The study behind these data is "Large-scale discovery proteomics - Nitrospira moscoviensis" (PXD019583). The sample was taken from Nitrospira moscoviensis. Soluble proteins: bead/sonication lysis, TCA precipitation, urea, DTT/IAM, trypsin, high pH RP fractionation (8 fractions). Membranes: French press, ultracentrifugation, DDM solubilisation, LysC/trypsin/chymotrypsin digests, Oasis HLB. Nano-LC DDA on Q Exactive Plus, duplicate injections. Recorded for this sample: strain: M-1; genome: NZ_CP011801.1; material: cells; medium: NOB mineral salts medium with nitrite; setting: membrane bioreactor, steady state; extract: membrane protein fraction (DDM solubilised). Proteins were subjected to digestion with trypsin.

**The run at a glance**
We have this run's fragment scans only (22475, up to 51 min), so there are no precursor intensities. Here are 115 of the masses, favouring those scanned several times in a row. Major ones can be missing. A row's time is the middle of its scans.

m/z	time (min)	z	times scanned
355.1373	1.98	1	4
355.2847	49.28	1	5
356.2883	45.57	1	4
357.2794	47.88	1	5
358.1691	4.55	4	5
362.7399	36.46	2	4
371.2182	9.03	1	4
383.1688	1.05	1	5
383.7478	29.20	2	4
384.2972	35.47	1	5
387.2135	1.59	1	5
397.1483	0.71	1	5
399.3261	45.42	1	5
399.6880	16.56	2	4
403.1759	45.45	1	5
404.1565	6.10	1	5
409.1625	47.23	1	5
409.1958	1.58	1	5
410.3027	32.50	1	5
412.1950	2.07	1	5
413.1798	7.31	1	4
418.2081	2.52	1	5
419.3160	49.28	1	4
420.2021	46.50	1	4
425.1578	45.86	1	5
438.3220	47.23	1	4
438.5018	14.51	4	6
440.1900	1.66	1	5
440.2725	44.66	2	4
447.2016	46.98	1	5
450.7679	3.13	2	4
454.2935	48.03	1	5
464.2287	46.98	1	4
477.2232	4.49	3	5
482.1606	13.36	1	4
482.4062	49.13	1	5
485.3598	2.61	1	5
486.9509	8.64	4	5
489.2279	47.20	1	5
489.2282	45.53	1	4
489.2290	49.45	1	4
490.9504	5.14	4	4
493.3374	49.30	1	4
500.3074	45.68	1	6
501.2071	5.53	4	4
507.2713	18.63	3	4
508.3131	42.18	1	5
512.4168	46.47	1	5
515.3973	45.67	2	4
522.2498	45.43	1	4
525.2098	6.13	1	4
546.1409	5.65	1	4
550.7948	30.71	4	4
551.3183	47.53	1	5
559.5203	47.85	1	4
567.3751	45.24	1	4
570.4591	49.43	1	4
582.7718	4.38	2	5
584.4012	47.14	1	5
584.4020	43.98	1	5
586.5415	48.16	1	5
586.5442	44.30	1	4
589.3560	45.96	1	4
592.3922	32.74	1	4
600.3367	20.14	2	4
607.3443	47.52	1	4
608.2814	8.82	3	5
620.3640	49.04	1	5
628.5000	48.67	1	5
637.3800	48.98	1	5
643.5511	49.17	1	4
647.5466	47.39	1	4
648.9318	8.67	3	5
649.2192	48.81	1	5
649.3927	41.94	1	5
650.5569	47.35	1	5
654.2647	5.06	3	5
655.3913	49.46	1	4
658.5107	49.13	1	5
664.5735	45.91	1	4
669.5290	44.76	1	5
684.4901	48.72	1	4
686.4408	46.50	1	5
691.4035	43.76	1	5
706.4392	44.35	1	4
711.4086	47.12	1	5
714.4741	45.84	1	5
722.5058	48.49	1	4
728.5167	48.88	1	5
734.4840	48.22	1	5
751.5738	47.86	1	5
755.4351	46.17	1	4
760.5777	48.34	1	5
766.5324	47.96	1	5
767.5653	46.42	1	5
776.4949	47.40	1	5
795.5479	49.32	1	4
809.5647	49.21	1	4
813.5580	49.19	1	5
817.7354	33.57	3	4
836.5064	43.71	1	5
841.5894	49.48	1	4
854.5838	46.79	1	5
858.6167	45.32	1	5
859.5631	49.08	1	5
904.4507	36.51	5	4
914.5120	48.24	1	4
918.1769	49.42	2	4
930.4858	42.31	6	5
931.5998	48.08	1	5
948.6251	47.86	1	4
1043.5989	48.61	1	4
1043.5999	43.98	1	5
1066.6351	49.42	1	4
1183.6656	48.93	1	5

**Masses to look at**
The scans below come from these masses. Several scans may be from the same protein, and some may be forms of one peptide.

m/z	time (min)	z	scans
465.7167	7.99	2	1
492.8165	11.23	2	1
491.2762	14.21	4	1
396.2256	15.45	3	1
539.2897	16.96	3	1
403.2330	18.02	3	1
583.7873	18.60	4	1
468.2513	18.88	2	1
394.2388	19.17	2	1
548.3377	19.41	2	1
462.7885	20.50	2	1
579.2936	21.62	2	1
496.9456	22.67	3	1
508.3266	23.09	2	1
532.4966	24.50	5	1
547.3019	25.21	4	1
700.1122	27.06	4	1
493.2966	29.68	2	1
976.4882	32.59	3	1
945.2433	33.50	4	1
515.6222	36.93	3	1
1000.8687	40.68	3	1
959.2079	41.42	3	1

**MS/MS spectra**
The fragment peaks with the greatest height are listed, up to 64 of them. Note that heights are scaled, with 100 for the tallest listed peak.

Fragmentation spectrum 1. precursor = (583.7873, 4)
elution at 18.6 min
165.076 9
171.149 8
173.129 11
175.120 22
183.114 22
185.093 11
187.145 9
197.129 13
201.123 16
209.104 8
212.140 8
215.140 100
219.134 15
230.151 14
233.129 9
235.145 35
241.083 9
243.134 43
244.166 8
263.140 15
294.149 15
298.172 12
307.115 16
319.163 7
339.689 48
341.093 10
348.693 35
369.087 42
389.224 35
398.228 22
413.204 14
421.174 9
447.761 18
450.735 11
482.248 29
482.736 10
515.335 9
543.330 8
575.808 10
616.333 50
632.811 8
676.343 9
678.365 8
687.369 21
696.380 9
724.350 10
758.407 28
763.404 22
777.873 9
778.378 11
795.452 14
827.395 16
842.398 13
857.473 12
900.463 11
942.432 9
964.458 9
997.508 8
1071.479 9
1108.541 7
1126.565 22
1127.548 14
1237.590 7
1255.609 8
Assignments: y2 (294.149); y6 (827.395); y7 (964.458); y7²⁺ (482.736); b2 (243.134); y2-CH4SO (230.151); y3-H2O (389.224); y6-CH4SO (763.404); y7-CH4SO (900.463); y7-CH4SO²⁺ (450.735); a2 (215.140)
Top candidate: LEESQSRPEGALAHYQELM[Oxidation]K
Match confidence: tentative
Source protein: Uncharacterized protein (NITMOv2_3779, A0A0K2GGT6), if the peptide is right
Likely co-fragmented peptide: RTSHITVVVAAPSLDGK/3 at m/z 584.33, with y3 (319.163); b4 (482.248); y6 (616.333); y7 (687.369); b6 (696.380); y8 (758.407); b7 (795.452); y9 (857.473)

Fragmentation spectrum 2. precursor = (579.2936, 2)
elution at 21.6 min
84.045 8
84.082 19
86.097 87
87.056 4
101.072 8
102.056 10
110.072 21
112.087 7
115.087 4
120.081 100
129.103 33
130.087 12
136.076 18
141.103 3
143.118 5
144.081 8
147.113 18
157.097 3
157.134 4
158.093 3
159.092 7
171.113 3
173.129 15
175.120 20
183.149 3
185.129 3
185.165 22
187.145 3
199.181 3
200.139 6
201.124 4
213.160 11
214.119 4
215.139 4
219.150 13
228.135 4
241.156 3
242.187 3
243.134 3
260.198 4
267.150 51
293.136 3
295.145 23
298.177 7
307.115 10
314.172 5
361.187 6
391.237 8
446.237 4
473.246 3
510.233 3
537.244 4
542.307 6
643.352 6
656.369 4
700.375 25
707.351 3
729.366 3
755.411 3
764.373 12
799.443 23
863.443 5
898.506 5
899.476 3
Assignments: y1 (175.120); y4 (537.244); y6 (707.351); y7 (764.373); y8 (863.443); b2 (295.145); y1-NH3 (158.093); y4-CH4SO (473.246); y6-CH4SO (643.352); y7-CH4SO (700.375); y8-CH4SO (799.443); a2 (267.150); internal-VG-CO (129.103); internal-GI-CO (143.118); internal-VG (157.097); internal-GI (171.113); internal-IN-CO (200.139); internal-VGG (214.119); internal-IN (228.135); internal-FVGG (361.187); imm(L/I) (86.097); imm(N) (87.056); imm(R-NH3) (112.087); imm(F) (120.081)
Top candidate: FFVGGINTM[Oxidation]R
Match confidence: firm
Source protein: Outer membrane protein assembly factor BamA (NITMOv2_3540, A0A0K2GH52)

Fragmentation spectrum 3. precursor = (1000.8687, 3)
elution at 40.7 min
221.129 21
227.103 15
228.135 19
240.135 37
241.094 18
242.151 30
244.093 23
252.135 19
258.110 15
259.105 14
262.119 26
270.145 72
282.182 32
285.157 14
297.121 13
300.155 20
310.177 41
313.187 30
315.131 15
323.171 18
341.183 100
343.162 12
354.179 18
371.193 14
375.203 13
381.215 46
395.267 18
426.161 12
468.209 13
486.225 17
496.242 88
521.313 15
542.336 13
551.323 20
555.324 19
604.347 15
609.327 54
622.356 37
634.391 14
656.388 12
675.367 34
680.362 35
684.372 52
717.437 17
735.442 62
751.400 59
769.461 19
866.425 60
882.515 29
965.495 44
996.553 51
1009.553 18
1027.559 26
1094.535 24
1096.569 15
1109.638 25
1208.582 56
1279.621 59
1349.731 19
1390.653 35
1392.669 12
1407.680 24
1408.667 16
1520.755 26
Assignments: y2 (310.177); y3 (381.215); y4 (496.242); y5 (609.327); y6 (680.362); y7 (751.400); y8 (866.425); y9 (965.495); y10 (1094.535); y11 (1208.582); y12 (1279.621); y13 (1407.680); y14 (1520.755); b3 (270.145); b4 (341.183); b6 (551.323); b7 (622.356); b8 (735.442); b9 (882.515); b10 (996.553); b11 (1109.638); y13-NH3 (1390.653); b3-H2O (252.135); b4-H2O (323.171); b7-H2O (604.347); b8-H2O (717.437); b14-H2O (1349.731); a3 (242.151); a4 (313.187); internal-NL (228.135); internal-PAA (240.135); internal-GNS-H2O (241.094); internal-NE (244.093); internal-DAA (258.110); internal-GNS (259.105); internal-FN (262.119); internal-APL (282.182); internal-NLG (285.157); internal-ANE-H2O (297.121); internal-AID (300.155); internal-ANE (315.131); internal-NEV (343.162); internal-DAAI (371.193); internal-LFN (375.203); internal-PLAL (395.267); internal-PAAPLA (521.313); internal-PLALF (542.336)
Top candidate: TPAAPLALFNLGNSLLQANEVDAAIDAYK
Match confidence: firm
Source protein: Uncharacterized protein (NITMOv2_3779, A0A0K2GGT6)

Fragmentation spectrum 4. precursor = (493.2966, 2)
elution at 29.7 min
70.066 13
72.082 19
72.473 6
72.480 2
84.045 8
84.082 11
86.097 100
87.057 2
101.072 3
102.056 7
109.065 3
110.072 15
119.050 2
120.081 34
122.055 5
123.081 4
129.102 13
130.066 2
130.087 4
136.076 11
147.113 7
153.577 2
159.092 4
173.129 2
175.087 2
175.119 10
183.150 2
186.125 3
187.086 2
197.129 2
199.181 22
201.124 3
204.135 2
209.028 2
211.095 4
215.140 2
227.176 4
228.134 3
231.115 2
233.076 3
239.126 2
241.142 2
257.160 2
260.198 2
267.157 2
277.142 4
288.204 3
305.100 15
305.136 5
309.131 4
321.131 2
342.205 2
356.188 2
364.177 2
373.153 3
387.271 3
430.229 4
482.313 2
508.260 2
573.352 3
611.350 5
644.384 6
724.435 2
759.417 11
Assignments: y1 (175.119); y3 (387.271); y4 (573.352); y5 (644.384); y6 (759.417); b2 (227.176); b3 (342.205); y2-NH3 (257.160); a2 (199.181); internal-DAW (373.153); imm(V) (72.082); imm(L/I) (86.097); imm(W) (159.092)
Top candidate: LLDAWLVR
Match confidence: firm
Source protein: Transcriptional activator protein, LysR family (NITMOv2_2984, A0A0K2GEV7)

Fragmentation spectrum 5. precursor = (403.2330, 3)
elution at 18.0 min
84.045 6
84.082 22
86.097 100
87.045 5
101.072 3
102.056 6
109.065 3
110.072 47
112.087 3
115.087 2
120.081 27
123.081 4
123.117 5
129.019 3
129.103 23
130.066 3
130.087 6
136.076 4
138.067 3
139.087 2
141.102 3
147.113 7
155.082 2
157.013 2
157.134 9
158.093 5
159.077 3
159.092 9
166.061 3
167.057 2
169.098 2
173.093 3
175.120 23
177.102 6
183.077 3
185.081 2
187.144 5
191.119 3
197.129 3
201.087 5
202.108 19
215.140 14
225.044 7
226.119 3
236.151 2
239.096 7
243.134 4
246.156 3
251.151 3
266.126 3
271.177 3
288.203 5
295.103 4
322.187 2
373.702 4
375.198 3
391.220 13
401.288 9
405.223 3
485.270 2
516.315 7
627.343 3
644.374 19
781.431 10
Assignments: y1 (175.120); y2 (288.203); y3 (401.288); y4 (516.315); y5 (644.374); y6 (781.431); y6²⁺ (391.220); b2 (243.134); y1-NH3 (158.093); y2-NH3 (271.177); y5-NH3 (627.343); a2 (215.140); internal-EA-CO (173.093); internal-EA-H2O (183.077); internal-EA (201.087); internal-IH (251.151); internal-HQ (266.126); internal-AIH (322.187); imm(E-H2O) (84.045); imm(L/I) (86.097); imm(Q) (101.072); imm(E) (102.056); imm(H) (110.072); imm(R-NH3) (112.087)
Top candidate: LEAIHQDLLR
Match confidence: firm
Source protein: RCK C-terminal domain-containing protein (NITMOv2_2059, A0A0K2GBZ5)

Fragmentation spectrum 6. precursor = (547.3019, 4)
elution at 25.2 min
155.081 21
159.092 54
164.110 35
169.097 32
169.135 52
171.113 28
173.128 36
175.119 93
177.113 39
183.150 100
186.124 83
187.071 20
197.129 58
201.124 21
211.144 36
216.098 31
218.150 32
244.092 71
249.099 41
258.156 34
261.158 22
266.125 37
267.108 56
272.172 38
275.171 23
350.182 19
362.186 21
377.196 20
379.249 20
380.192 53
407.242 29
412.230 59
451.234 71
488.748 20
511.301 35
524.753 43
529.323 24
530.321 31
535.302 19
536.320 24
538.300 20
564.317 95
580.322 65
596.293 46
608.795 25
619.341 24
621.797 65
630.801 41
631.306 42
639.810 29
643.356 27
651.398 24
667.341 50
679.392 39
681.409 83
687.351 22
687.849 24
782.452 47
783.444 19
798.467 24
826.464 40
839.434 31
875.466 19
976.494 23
Assignments: y2 (275.171); y3 (412.230); y4 (511.301); y6 (681.409); b5 (619.341); b7 (839.434); b8 (976.494); b8²⁺ (488.748); b10²⁺ (596.293); b11²⁺ (639.810); b11-H2O²⁺ (630.801); b12-H2O²⁺ (687.351); b11-H2O²⁺ isotope (631.306); b12-H2O²⁺ isotope (687.849)
Top candidate: RFIAMYGHNTSLLGLVHQK via the M+1 peak
Match confidence: firm
Source protein: Uncharacterized protein (NITMOv2_3779, A0A0K2GGT6)

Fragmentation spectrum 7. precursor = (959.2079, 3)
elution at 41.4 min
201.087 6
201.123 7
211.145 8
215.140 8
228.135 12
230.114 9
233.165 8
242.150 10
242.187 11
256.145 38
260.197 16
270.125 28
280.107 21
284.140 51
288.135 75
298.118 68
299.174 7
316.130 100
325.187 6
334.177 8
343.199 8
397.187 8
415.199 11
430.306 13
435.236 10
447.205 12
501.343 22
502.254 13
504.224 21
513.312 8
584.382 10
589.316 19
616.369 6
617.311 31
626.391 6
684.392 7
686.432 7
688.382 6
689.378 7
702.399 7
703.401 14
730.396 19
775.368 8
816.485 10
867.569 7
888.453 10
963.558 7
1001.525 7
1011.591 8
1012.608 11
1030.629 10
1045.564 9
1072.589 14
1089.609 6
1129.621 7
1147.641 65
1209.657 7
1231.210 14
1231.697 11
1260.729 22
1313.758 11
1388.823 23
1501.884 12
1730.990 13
Assignments: y2 (260.197); y4 (430.306); y5 (501.343); y6 (616.369); y7 (703.401); y8 (816.485); y9 (963.558); y11 (1147.641); y12 (1260.729); y13 (1388.823); y16 (1730.990); b2 (316.130); b3 (415.199); y2-H2O (242.187); y7-H2O²⁺ (343.199); y11-H2O (1129.621); b2-H2O (298.118); b3-H2O (397.187); a2 (288.135); internal-LS (201.123); internal-LP (211.145); internal-IT (215.140); internal-TQ (230.114); internal-QL (242.150); internal-PW-CO (256.145); internal-PW (284.140); internal-YGL (334.177); internal-PWY (447.205); internal-PWYG (504.224); internal-PWYGL (617.311); internal-PWYGLI (730.396)
Top candidate: EWVPWYGLITQLKLPSFLSDAGILK via the M+1 peak
Match confidence: firm
Source protein: Outer membrane protein assembly factor BamA (NITMOv2_3540, A0A0K2GH52)

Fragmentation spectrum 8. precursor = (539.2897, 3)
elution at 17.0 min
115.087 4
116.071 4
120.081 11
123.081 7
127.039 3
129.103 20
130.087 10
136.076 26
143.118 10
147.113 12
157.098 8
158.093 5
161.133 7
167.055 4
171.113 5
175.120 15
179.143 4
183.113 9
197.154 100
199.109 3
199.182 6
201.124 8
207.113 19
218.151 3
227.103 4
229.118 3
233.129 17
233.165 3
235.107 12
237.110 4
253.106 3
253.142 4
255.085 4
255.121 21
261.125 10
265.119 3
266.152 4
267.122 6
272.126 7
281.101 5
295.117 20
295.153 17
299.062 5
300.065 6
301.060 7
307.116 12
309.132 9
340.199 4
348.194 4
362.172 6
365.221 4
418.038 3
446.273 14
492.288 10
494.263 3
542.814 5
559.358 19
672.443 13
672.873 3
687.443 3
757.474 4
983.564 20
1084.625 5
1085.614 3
Assignments: y1 (147.113); y7 (757.474); y9 (983.564); y9²⁺ (492.288); y10 (1084.625); y10²⁺ (542.814); y12²⁺ (672.873); b2 (157.098); b3 (272.126); y1-NH3 (130.087); a2 (129.103); internal-PYT (362.172); imm(Y) (136.076)
Top candidate: VGDPYTPEAVRGQVK
Match confidence: good
Source protein: Outer membrane protein assembly factor BamA (NITMOv2_3540, A0A0K2GH52)

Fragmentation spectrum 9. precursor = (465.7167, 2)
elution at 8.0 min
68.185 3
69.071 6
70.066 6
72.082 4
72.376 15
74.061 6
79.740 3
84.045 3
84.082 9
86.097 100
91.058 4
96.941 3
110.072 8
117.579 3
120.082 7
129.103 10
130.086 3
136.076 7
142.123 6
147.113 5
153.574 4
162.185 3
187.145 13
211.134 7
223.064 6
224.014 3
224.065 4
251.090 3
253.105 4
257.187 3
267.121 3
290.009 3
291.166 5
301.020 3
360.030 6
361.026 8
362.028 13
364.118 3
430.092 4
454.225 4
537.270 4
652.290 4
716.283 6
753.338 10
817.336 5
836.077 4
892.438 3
Assignments: y1 (147.113); y3 (291.166); y4 (454.225); y6 (716.283); y7 (817.336); y1-H2O (129.103); y1-NH3 (130.086); y6-CH4SO (652.290); y7-CH4SO (753.338); a2 (187.145); internal-TDM[Oxidation] (364.118); imm(T) (74.061); imm(K-NH3) (84.082); imm(L/I) (86.097); imm(Y) (136.076)
Top candidate: ITDM[Oxidation]YGSK
Match confidence: firm
Source protein: Outer membrane protein assembly factor BamA (NITMOv2_3540, A0A0K2GH52)

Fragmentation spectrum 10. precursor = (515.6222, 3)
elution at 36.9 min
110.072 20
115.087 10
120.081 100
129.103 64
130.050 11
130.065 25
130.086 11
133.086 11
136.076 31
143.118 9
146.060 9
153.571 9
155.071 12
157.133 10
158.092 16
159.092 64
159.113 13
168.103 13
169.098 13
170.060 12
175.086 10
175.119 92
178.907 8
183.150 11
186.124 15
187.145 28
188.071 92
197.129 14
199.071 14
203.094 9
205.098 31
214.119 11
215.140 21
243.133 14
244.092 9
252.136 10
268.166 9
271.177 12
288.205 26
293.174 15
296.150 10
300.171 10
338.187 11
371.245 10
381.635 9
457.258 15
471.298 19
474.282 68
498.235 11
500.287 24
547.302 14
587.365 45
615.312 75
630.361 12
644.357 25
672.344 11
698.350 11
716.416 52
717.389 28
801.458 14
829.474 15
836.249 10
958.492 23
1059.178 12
Assignments: y1 (175.119); y2 (288.205); y3 (474.282); y4 (587.365); y5 (716.416); y10²⁺ (644.357); b3 (371.245); b3²⁺ (186.124); b4 (500.287); b5 (615.312); b8 (958.492); y1-NH3 (158.092); y2-NH3 (271.177); y3-NH3 (457.258); b6-H2O (698.350); imm(W) (159.092)
Top candidate: RTLEDTLEIWLR
Match confidence: firm
Source protein: Valine--tRNA ligase (valS, A0A0K2GDE5)

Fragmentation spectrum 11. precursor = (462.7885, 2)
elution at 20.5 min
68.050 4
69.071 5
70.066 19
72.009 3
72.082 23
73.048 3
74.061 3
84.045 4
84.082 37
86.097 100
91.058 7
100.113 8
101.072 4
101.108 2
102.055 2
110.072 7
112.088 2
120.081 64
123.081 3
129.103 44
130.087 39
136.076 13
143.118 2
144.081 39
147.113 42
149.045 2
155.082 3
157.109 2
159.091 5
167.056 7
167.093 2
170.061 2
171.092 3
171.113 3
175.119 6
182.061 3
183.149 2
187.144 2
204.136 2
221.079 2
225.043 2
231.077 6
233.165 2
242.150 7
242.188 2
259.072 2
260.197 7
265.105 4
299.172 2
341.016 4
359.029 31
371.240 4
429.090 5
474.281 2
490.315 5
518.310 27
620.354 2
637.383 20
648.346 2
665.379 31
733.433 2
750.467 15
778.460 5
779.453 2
Assignments: y1 (147.113); y2 (260.197); b3 (371.240); b4 (518.310); b5 (665.379); b6 (778.460); y1-H2O (129.103); y1-NH3 (130.087); y2-H2O (242.188); b5-NH3 (648.346); a4 (490.315); a5 (637.383); a6 (750.467); imm(T) (74.061); imm(K-NH3) (84.082); imm(L/I) (86.097); imm(K) (101.108); imm(R-NH3) (112.088); imm(F) (120.081)
Top candidate: RLTFFIK
Match confidence: good
Source protein: Outer membrane protein assembly factor BamA (NITMOv2_3540, A0A0K2GH52)

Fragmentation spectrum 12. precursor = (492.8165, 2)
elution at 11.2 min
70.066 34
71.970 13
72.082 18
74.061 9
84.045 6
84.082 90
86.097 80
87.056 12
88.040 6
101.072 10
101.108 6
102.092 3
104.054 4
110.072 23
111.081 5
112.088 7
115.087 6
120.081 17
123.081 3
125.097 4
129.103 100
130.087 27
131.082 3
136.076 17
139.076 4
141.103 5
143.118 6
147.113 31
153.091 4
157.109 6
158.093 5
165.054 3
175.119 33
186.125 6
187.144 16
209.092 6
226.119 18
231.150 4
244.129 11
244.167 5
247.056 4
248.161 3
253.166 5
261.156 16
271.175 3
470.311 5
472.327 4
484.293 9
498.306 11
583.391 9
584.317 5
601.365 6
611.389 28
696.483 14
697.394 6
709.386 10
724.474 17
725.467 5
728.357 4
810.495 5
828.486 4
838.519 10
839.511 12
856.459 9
Assignments: y1 (147.113); y2 (261.156); y4²⁺ (244.167); b4 (498.306); b5 (611.389); b6 (724.474); b7 (838.519); y1-H2O (129.103); y1-NH3 (130.087); y2-NH3 (244.129); b2-NH3 (253.166); a4 (470.311); a5 (583.391); a6 (696.483); imm(V) (72.082); imm(E-H2O) (84.045); imm(K-NH3) (84.082); imm(L/I) (86.097); imm(N) (87.056); imm(K) (101.108); imm(R-NH3) (112.088)
Top candidate: IREVLLNK
Match confidence: firm
Source protein: Outer membrane protein assembly factor BamA (NITMOv2_3540, A0A0K2GH52)

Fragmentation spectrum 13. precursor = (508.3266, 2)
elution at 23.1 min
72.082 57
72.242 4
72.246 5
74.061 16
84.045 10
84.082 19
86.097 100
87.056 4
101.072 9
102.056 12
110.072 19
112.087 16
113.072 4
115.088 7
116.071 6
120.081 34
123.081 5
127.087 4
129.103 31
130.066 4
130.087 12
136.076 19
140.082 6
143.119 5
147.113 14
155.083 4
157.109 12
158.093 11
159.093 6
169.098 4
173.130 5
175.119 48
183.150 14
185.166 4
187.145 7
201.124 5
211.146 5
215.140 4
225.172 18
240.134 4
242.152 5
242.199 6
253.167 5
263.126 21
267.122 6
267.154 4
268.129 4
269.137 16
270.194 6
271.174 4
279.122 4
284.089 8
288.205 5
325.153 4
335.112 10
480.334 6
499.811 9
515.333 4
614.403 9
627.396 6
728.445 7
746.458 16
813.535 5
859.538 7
Assignments: y1 (175.119); y2 (288.205); y6 (746.458); y7 (859.538); b2 (270.194); b4 (480.334); b5 (627.396); b6 (728.445); y1-H2O (157.109); y1-NH3 (158.093); y2-NH3 (271.174); b2-NH3 (253.167); a2 (242.199); precursor-NH3²⁺ (499.811); imm(T) (74.061); imm(L/I) (86.097); imm(R-NH3) (112.087); imm(F) (120.081)
Top candidate: RLPLFTLR
Match confidence: firm
Source protein: Glutamine-dependent NAD(+) synthetase (nadE, A0A0K2G9R3)

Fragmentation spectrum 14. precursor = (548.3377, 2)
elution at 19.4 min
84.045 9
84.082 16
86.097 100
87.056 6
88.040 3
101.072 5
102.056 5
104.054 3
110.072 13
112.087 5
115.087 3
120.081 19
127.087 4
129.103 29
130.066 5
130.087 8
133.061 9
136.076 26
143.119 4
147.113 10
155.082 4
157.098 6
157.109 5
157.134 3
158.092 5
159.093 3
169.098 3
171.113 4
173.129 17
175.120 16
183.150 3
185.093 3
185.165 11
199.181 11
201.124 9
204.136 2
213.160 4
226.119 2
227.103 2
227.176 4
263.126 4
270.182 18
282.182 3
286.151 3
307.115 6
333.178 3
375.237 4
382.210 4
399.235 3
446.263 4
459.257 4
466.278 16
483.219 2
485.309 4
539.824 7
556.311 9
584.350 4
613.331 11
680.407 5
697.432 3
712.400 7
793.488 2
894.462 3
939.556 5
Assignments: y1 (175.120); y6 (584.350); y7 (697.432); y9 (939.556); b3 (399.235); b6 (680.407); b7 (793.488); y1-H2O (157.109); y1-NH3 (158.092); y3-NH3 (286.151); b3-NH3 (382.210); precursor-NH3²⁺ (539.824); internal-LPA (282.182); imm(E-H2O) (84.045); imm(L/I) (86.097); imm(E) (102.056); imm(R-NH3) (112.087)
Top candidate: RIELPAIAGR
Match confidence: firm
Source protein: Outer membrane protein assembly factor BamA (NITMOv2_3540, A0A0K2GH52)

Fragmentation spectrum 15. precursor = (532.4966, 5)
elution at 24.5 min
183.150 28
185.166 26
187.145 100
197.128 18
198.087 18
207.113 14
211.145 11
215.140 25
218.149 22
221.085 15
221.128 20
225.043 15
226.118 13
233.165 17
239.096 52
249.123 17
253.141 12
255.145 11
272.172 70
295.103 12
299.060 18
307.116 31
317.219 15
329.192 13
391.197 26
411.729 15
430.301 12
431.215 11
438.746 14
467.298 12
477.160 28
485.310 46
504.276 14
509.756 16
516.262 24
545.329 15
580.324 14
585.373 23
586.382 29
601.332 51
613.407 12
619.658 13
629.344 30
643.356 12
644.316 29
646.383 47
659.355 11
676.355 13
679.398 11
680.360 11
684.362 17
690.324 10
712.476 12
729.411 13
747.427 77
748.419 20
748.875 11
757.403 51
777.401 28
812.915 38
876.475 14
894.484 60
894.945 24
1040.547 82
Assignments: none made
Top candidate: no confident match

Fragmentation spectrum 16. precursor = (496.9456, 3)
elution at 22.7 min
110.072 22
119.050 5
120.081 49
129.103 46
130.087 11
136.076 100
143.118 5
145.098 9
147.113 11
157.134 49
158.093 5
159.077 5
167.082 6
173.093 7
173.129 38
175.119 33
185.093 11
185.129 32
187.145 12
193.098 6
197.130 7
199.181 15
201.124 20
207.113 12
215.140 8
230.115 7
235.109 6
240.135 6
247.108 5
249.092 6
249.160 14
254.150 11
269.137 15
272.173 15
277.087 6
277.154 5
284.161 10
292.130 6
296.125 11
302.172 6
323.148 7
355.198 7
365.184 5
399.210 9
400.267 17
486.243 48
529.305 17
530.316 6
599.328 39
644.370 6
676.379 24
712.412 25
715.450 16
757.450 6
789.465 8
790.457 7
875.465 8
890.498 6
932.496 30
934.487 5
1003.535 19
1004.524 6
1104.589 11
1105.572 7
Assignments: y1 (175.119); y3 (399.210); y4 (486.243); y5 (599.328); y6 (712.412); y8 (932.496); y9 (1003.535); y10 (1104.589); b2 (185.129); b9 (890.498); y1-NH3 (158.093); y4-NH3²⁺ (235.109); b3-H2O (254.150); a2 (157.134); internal-TA-CO (145.098); internal-AS (159.077); internal-TA (173.093); internal-SL-CO (173.129); internal-LT-CO (187.145); internal-LT-H2O (197.130); internal-SL (201.124); internal-LT (215.140); internal-TAG (230.115); internal-YL-CO (249.160); internal-YL (277.154); internal-SLT-H2O (284.161); internal-AGY (292.130); internal-SLT (302.172); imm(H) (110.072); imm(Y) (136.076)
Top candidate: IASLTAGYLISSHR
Match confidence: firm
Source protein: Nicotinate-nucleotide--dimethylbenzimidazole phosphoribosyltransferase (cobT, A0A0K2GBR3)

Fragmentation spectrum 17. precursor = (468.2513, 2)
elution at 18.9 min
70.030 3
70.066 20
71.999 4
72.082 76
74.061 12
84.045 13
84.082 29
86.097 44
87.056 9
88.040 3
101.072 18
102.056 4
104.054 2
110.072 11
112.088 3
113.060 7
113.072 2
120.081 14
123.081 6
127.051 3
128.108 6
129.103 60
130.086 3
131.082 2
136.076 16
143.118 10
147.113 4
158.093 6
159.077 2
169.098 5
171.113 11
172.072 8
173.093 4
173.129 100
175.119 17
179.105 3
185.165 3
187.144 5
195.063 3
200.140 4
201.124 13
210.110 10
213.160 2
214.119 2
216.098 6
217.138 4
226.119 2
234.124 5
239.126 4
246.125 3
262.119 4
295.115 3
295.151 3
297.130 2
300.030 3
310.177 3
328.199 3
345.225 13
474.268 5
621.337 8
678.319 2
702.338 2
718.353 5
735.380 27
Assignments: y1 (175.119); y3 (345.225); y4 (474.268); y5 (621.337); y6 (735.380); b2 (201.124); y1-NH3 (158.093); y3-NH3 (328.199); y6-NH3 (718.353); a1 (74.061); a2 (173.129); internal-GL-CO (143.118); internal-GL (171.113); internal-VN (214.119); internal-NF-CO (234.124); internal-NF (262.119); imm(V) (72.082); imm(E-H2O) (84.045); imm(L/I) (86.097); imm(N) (87.056); imm(E) (102.056); imm(R-NH3) (112.088); imm(F) (120.081)
Top candidate: TVNFEGLR
Match confidence: firm
Source protein: Outer membrane protein assembly factor BamA (NITMOv2_3540, A0A0K2GH52)

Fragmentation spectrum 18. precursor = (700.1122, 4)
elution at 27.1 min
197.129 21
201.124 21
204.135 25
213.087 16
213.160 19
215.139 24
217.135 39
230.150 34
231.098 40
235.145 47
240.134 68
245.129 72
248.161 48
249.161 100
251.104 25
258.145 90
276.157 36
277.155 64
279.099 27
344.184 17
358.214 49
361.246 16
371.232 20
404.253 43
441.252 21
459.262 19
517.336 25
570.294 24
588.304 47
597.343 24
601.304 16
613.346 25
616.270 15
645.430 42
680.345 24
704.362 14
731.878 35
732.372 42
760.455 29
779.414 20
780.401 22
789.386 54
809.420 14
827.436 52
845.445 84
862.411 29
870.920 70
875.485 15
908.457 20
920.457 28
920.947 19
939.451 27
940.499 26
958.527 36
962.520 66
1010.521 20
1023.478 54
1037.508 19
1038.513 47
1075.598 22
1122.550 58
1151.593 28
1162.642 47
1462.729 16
Assignments: y2 (276.157); y3 (404.253); y4 (517.336); y5 (645.430); y6 (760.455); y7 (875.485); y8 (962.520); y9 (1075.598); y10 (1162.642); y13 (1462.729); y13²⁺ (731.878); y14²⁺ (789.386); y15²⁺ (870.920); y16²⁺ (920.457); b2 (258.145); b7 (845.445); b8 (958.527); y15-NH3²⁺ (862.411); b2-H2O (240.134); b5-H2O (597.343); b7-H2O (827.436); b8-H2O (940.499); a2 (230.150); internal-IT-H2O (197.129); internal-SL (201.124); internal-TE-H2O (213.087); internal-IV (213.160); internal-IT (215.139); internal-PF-CO (217.135); internal-TE (231.098); internal-PF (245.129); internal-YD-CO (251.104); internal-YD (279.099); internal-ITE (344.184); internal-PFI (358.214); internal-LKE (371.232); internal-PFIT (459.262); internal-PFITE (588.304)
Top candidate: EKPFITEIVYDGNESLSDDKLKEK
Match confidence: firm
Source protein: Outer membrane protein assembly factor BamA (NITMOv2_3540, A0A0K2GH52)

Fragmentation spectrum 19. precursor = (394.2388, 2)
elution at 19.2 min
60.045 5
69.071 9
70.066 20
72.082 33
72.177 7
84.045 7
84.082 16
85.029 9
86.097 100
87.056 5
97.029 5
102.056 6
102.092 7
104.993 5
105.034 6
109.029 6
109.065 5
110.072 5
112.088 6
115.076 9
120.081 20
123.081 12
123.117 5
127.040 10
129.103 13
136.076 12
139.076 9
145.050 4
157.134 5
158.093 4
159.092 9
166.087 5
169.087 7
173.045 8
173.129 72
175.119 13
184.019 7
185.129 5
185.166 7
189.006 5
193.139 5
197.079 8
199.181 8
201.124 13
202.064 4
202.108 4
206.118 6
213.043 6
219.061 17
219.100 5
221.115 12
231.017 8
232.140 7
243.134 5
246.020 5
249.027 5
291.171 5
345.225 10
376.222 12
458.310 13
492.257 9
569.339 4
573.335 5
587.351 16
Assignments: y1 (175.119); y2 (232.140); y3 (345.225); y4 (458.310); y5 (587.351); b2 (201.124); y1-NH3 (158.093); y5-H2O (569.339); a1 (60.045); a2 (173.129); imm(E-H2O) (84.045); imm(L/I) (86.097); imm(E) (102.056); imm(R-NH3) (112.088)
Top candidate: SLELLGR
Match confidence: firm
Source protein: RCK C-terminal domain-containing protein (NITMOv2_2059, A0A0K2GBZ5)

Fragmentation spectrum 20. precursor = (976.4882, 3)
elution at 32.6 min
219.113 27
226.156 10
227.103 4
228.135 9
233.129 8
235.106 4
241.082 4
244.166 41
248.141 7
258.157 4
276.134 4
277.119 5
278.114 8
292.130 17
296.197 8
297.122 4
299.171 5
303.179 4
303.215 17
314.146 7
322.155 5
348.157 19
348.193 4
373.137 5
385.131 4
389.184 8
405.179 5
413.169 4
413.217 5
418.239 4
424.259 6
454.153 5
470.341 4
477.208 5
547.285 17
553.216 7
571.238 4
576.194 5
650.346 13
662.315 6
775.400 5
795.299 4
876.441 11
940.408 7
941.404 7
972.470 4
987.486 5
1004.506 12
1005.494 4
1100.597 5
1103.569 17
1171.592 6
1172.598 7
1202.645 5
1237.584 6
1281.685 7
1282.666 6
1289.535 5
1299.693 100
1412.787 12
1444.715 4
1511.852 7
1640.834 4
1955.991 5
Assignments: y2 (303.215); y3 (418.239); y4 (547.285); y5 (662.315); y6 (775.400); y7 (876.441); y8 (1004.506); y9 (1103.569); y10 (1202.645); y11 (1299.693); y11²⁺ (650.346); y12 (1412.787); y13 (1511.852); b3 (348.193); b8 (940.408); y8-NH3 (987.486); y11-H2O (1281.685); y11-NH3 (1282.666); internal-QV (228.135); internal-AY (235.106); internal-YN (278.114); internal-YQ (292.130); internal-PVV (296.197); internal-AQV (299.171); internal-NAQ (314.146); internal-QED (373.137); internal-NAQV (413.217); internal-PVVQ (424.259); internal-YNAQ (477.208); b8 isotope (941.404)
Top candidate: LAYQEDGYYNAQVIPVVQTLDEDRK
Match confidence: firm
Source protein: Outer membrane protein assembly factor BamA (NITMOv2_3540, A0A0K2GH52)

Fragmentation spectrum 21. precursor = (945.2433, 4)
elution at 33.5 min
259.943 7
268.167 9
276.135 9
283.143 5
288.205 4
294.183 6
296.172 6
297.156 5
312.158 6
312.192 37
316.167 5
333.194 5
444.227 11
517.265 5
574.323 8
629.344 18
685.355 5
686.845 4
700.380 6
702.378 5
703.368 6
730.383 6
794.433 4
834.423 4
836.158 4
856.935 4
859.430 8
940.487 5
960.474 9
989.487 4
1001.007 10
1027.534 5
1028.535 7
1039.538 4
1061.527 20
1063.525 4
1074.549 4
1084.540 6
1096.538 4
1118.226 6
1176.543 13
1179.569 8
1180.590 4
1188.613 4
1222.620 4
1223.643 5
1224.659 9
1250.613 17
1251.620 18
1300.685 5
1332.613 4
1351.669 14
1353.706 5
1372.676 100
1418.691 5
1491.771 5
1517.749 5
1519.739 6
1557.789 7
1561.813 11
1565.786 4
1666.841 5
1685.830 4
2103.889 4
Assignments: y6 (730.383); y7 (859.430); y8 (960.474); y9 (1061.527); y10 (1176.543); y12 (1372.676); y12²⁺ (686.845); y14 (1557.789); y15 (1685.830); y18²⁺ (1001.007); b3 (312.192); b12²⁺ (703.368); b24²⁺ (1300.685); y15-H2O²⁺ (834.423); y19-H2O²⁺ (1027.534); y20-NH3²⁺ (1084.540); y27-H2O²⁺ (1517.749); b3-H2O (294.183); precursor-NH3⁴⁺ (940.487); internal-FQ (276.135); internal-PVD (312.158); internal-PAF (316.167); internal-PAFQ (444.227); internal-PAFQGK (629.344)
Top candidate: TIPITPTFQSYRDALAPAFQGKPVDTTEENLQAR via the M+2 peak
Match confidence: good
Source protein: Glutamine-dependent NAD(+) synthetase (nadE, A0A0K2G9R3)

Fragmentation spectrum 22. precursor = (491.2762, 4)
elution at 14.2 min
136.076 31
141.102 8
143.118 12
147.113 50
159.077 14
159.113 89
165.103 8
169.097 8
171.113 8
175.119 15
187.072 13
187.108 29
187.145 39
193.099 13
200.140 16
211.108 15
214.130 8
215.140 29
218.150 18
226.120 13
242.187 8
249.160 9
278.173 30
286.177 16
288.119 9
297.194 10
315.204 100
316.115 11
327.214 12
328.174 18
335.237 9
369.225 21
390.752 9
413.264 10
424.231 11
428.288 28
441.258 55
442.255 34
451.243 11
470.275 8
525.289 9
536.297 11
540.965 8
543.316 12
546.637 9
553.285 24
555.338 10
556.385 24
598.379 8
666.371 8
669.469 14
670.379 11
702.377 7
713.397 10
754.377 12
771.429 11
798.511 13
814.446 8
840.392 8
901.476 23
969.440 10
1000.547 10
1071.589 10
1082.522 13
Assignments: none made
Top candidate: not identified

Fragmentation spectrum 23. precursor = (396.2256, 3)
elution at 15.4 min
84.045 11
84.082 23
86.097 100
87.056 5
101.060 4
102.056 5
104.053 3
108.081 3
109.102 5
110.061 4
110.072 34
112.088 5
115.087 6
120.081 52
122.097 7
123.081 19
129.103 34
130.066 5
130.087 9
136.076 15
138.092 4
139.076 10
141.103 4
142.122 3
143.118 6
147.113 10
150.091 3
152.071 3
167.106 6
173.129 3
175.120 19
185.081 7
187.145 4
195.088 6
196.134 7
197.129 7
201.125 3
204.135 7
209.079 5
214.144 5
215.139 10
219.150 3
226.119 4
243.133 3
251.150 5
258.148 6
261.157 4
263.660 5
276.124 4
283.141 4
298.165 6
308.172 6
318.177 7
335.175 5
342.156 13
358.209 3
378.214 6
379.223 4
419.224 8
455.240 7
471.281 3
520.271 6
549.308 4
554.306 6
Assignments: y1 (147.113); y2 (261.157); y3 (318.177); y4 (419.224); y5 (520.271); b3 (342.156); b4 (455.240); b5 (554.306); y1-H2O (129.103); y1-NH3 (130.087); y6-H2O²⁺ (308.172); internal-LT-CO (187.145); internal-GH (195.088); internal-LT-H2O (197.129); internal-LT (215.139); internal-HL (251.150); imm(K-NH3) (84.082); imm(L/I) (86.097); imm(N) (87.056); imm(H) (110.072); imm(F) (120.081)
Top candidate: FGHLVLTTGNK
Match confidence: firm
Source protein: Glutamine-dependent NAD(+) synthetase (nadE, A0A0K2G9R3)

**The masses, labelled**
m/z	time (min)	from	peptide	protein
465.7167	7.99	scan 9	ITDM[Oxidation]YGSK	Outer membrane protein assembly factor BamA (A0A0K2GH52)
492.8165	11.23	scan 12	IREVLLNK	Outer membrane protein assembly factor BamA (A0A0K2GH52)
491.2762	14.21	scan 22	unlabelled	-
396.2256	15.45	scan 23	FGHLVLTTGNK	nadE
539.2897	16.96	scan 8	VGDPYTPEAVRGQVK	Outer membrane protein assembly factor BamA (A0A0K2GH52)
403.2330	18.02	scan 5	LEAIHQDLLR	RCK C-terminal domain-containing protein (A0A0K2GBZ5)
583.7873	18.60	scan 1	LEESQSRPEGALAHYQELM[Oxidation]K (uncertain)	Uncharacterized protein (A0A0K2GGT6), if the peptide is right
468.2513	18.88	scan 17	TVNFEGLR	Outer membrane protein assembly factor BamA (A0A0K2GH52)
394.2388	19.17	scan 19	SLELLGR	RCK C-terminal domain-containing protein (A0A0K2GBZ5)
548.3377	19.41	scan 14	RIELPAIAGR	Outer membrane protein assembly factor BamA (A0A0K2GH52)
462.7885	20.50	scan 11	RLTFFIK	Outer membrane protein assembly factor BamA (A0A0K2GH52)
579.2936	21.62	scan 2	FFVGGINTM[Oxidation]R	Outer membrane protein assembly factor BamA (A0A0K2GH52)
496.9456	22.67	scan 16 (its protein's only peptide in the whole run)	IASLTAGYLISSHR	cobT (rests on one peptide)
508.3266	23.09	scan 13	RLPLFTLR	nadE
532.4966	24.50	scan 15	unlabelled	-
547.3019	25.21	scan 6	RFIAMYGHNTSLLGLVHQK via the M+1 peak	Uncharacterized protein (A0A0K2GGT6)
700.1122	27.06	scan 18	EKPFITEIVYDGNESLSDDKLKEK	Outer membrane protein assembly factor BamA (A0A0K2GH52)
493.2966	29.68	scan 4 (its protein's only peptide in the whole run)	LLDAWLVR	Transcriptional activator protein, LysR family (A0A0K2GEV7) (rests on one peptide)
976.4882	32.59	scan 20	LAYQEDGYYNAQVIPVVQTLDEDRK	Outer membrane protein assembly factor BamA (A0A0K2GH52)
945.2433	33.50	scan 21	TIPITPTFQSYRDALAPAFQGKPVDTTEENLQAR via the M+2 peak	nadE
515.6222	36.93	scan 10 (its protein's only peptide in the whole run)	RTLEDTLEIWLR	valS (rests on one peptide)
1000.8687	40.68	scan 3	TPAAPLALFNLGNSLLQANEVDAAIDAYK	Uncharacterized protein (A0A0K2GGT6)
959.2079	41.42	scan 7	EWVPWYGLITQLKLPSFLSDAGILK via the M+1 peak	Outer membrane protein assembly factor BamA (A0A0K2GH52)

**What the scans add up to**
- Scans 2, 7, 8, 9, 11, 12, 14, 17, 18 and 20: 10 peptides of Outer membrane protein assembly factor BamA (NITMOv2_3540, A0A0K2GH52). These scans cover residues 54-63, 68-82, 112-135, 158-189, 198-205, 220-244, 255-262, 337-344 and 665-674 of its 780 residues.
- Scans 3 and 6: 2 peptides of Uncharacterized protein (NITMOv2_3779, A0A0K2GGT6). These scans cover residues 108-155 of its 256 residues. Scan 1 may belong here too.
- Scans 5 and 19: 2 peptides of RCK C-terminal domain-containing protein (NITMOv2_2059, A0A0K2GBZ5). These scans cover residues 2-8 and 113-122 of its 215 residues.
- Scans 13, 21 and 23: 3 peptides of Glutamine-dependent NAD(+) synthetase (nadE, A0A0K2G9R3). These scans cover residues 147-154, 392-425 and 438-448 of its 590 residues.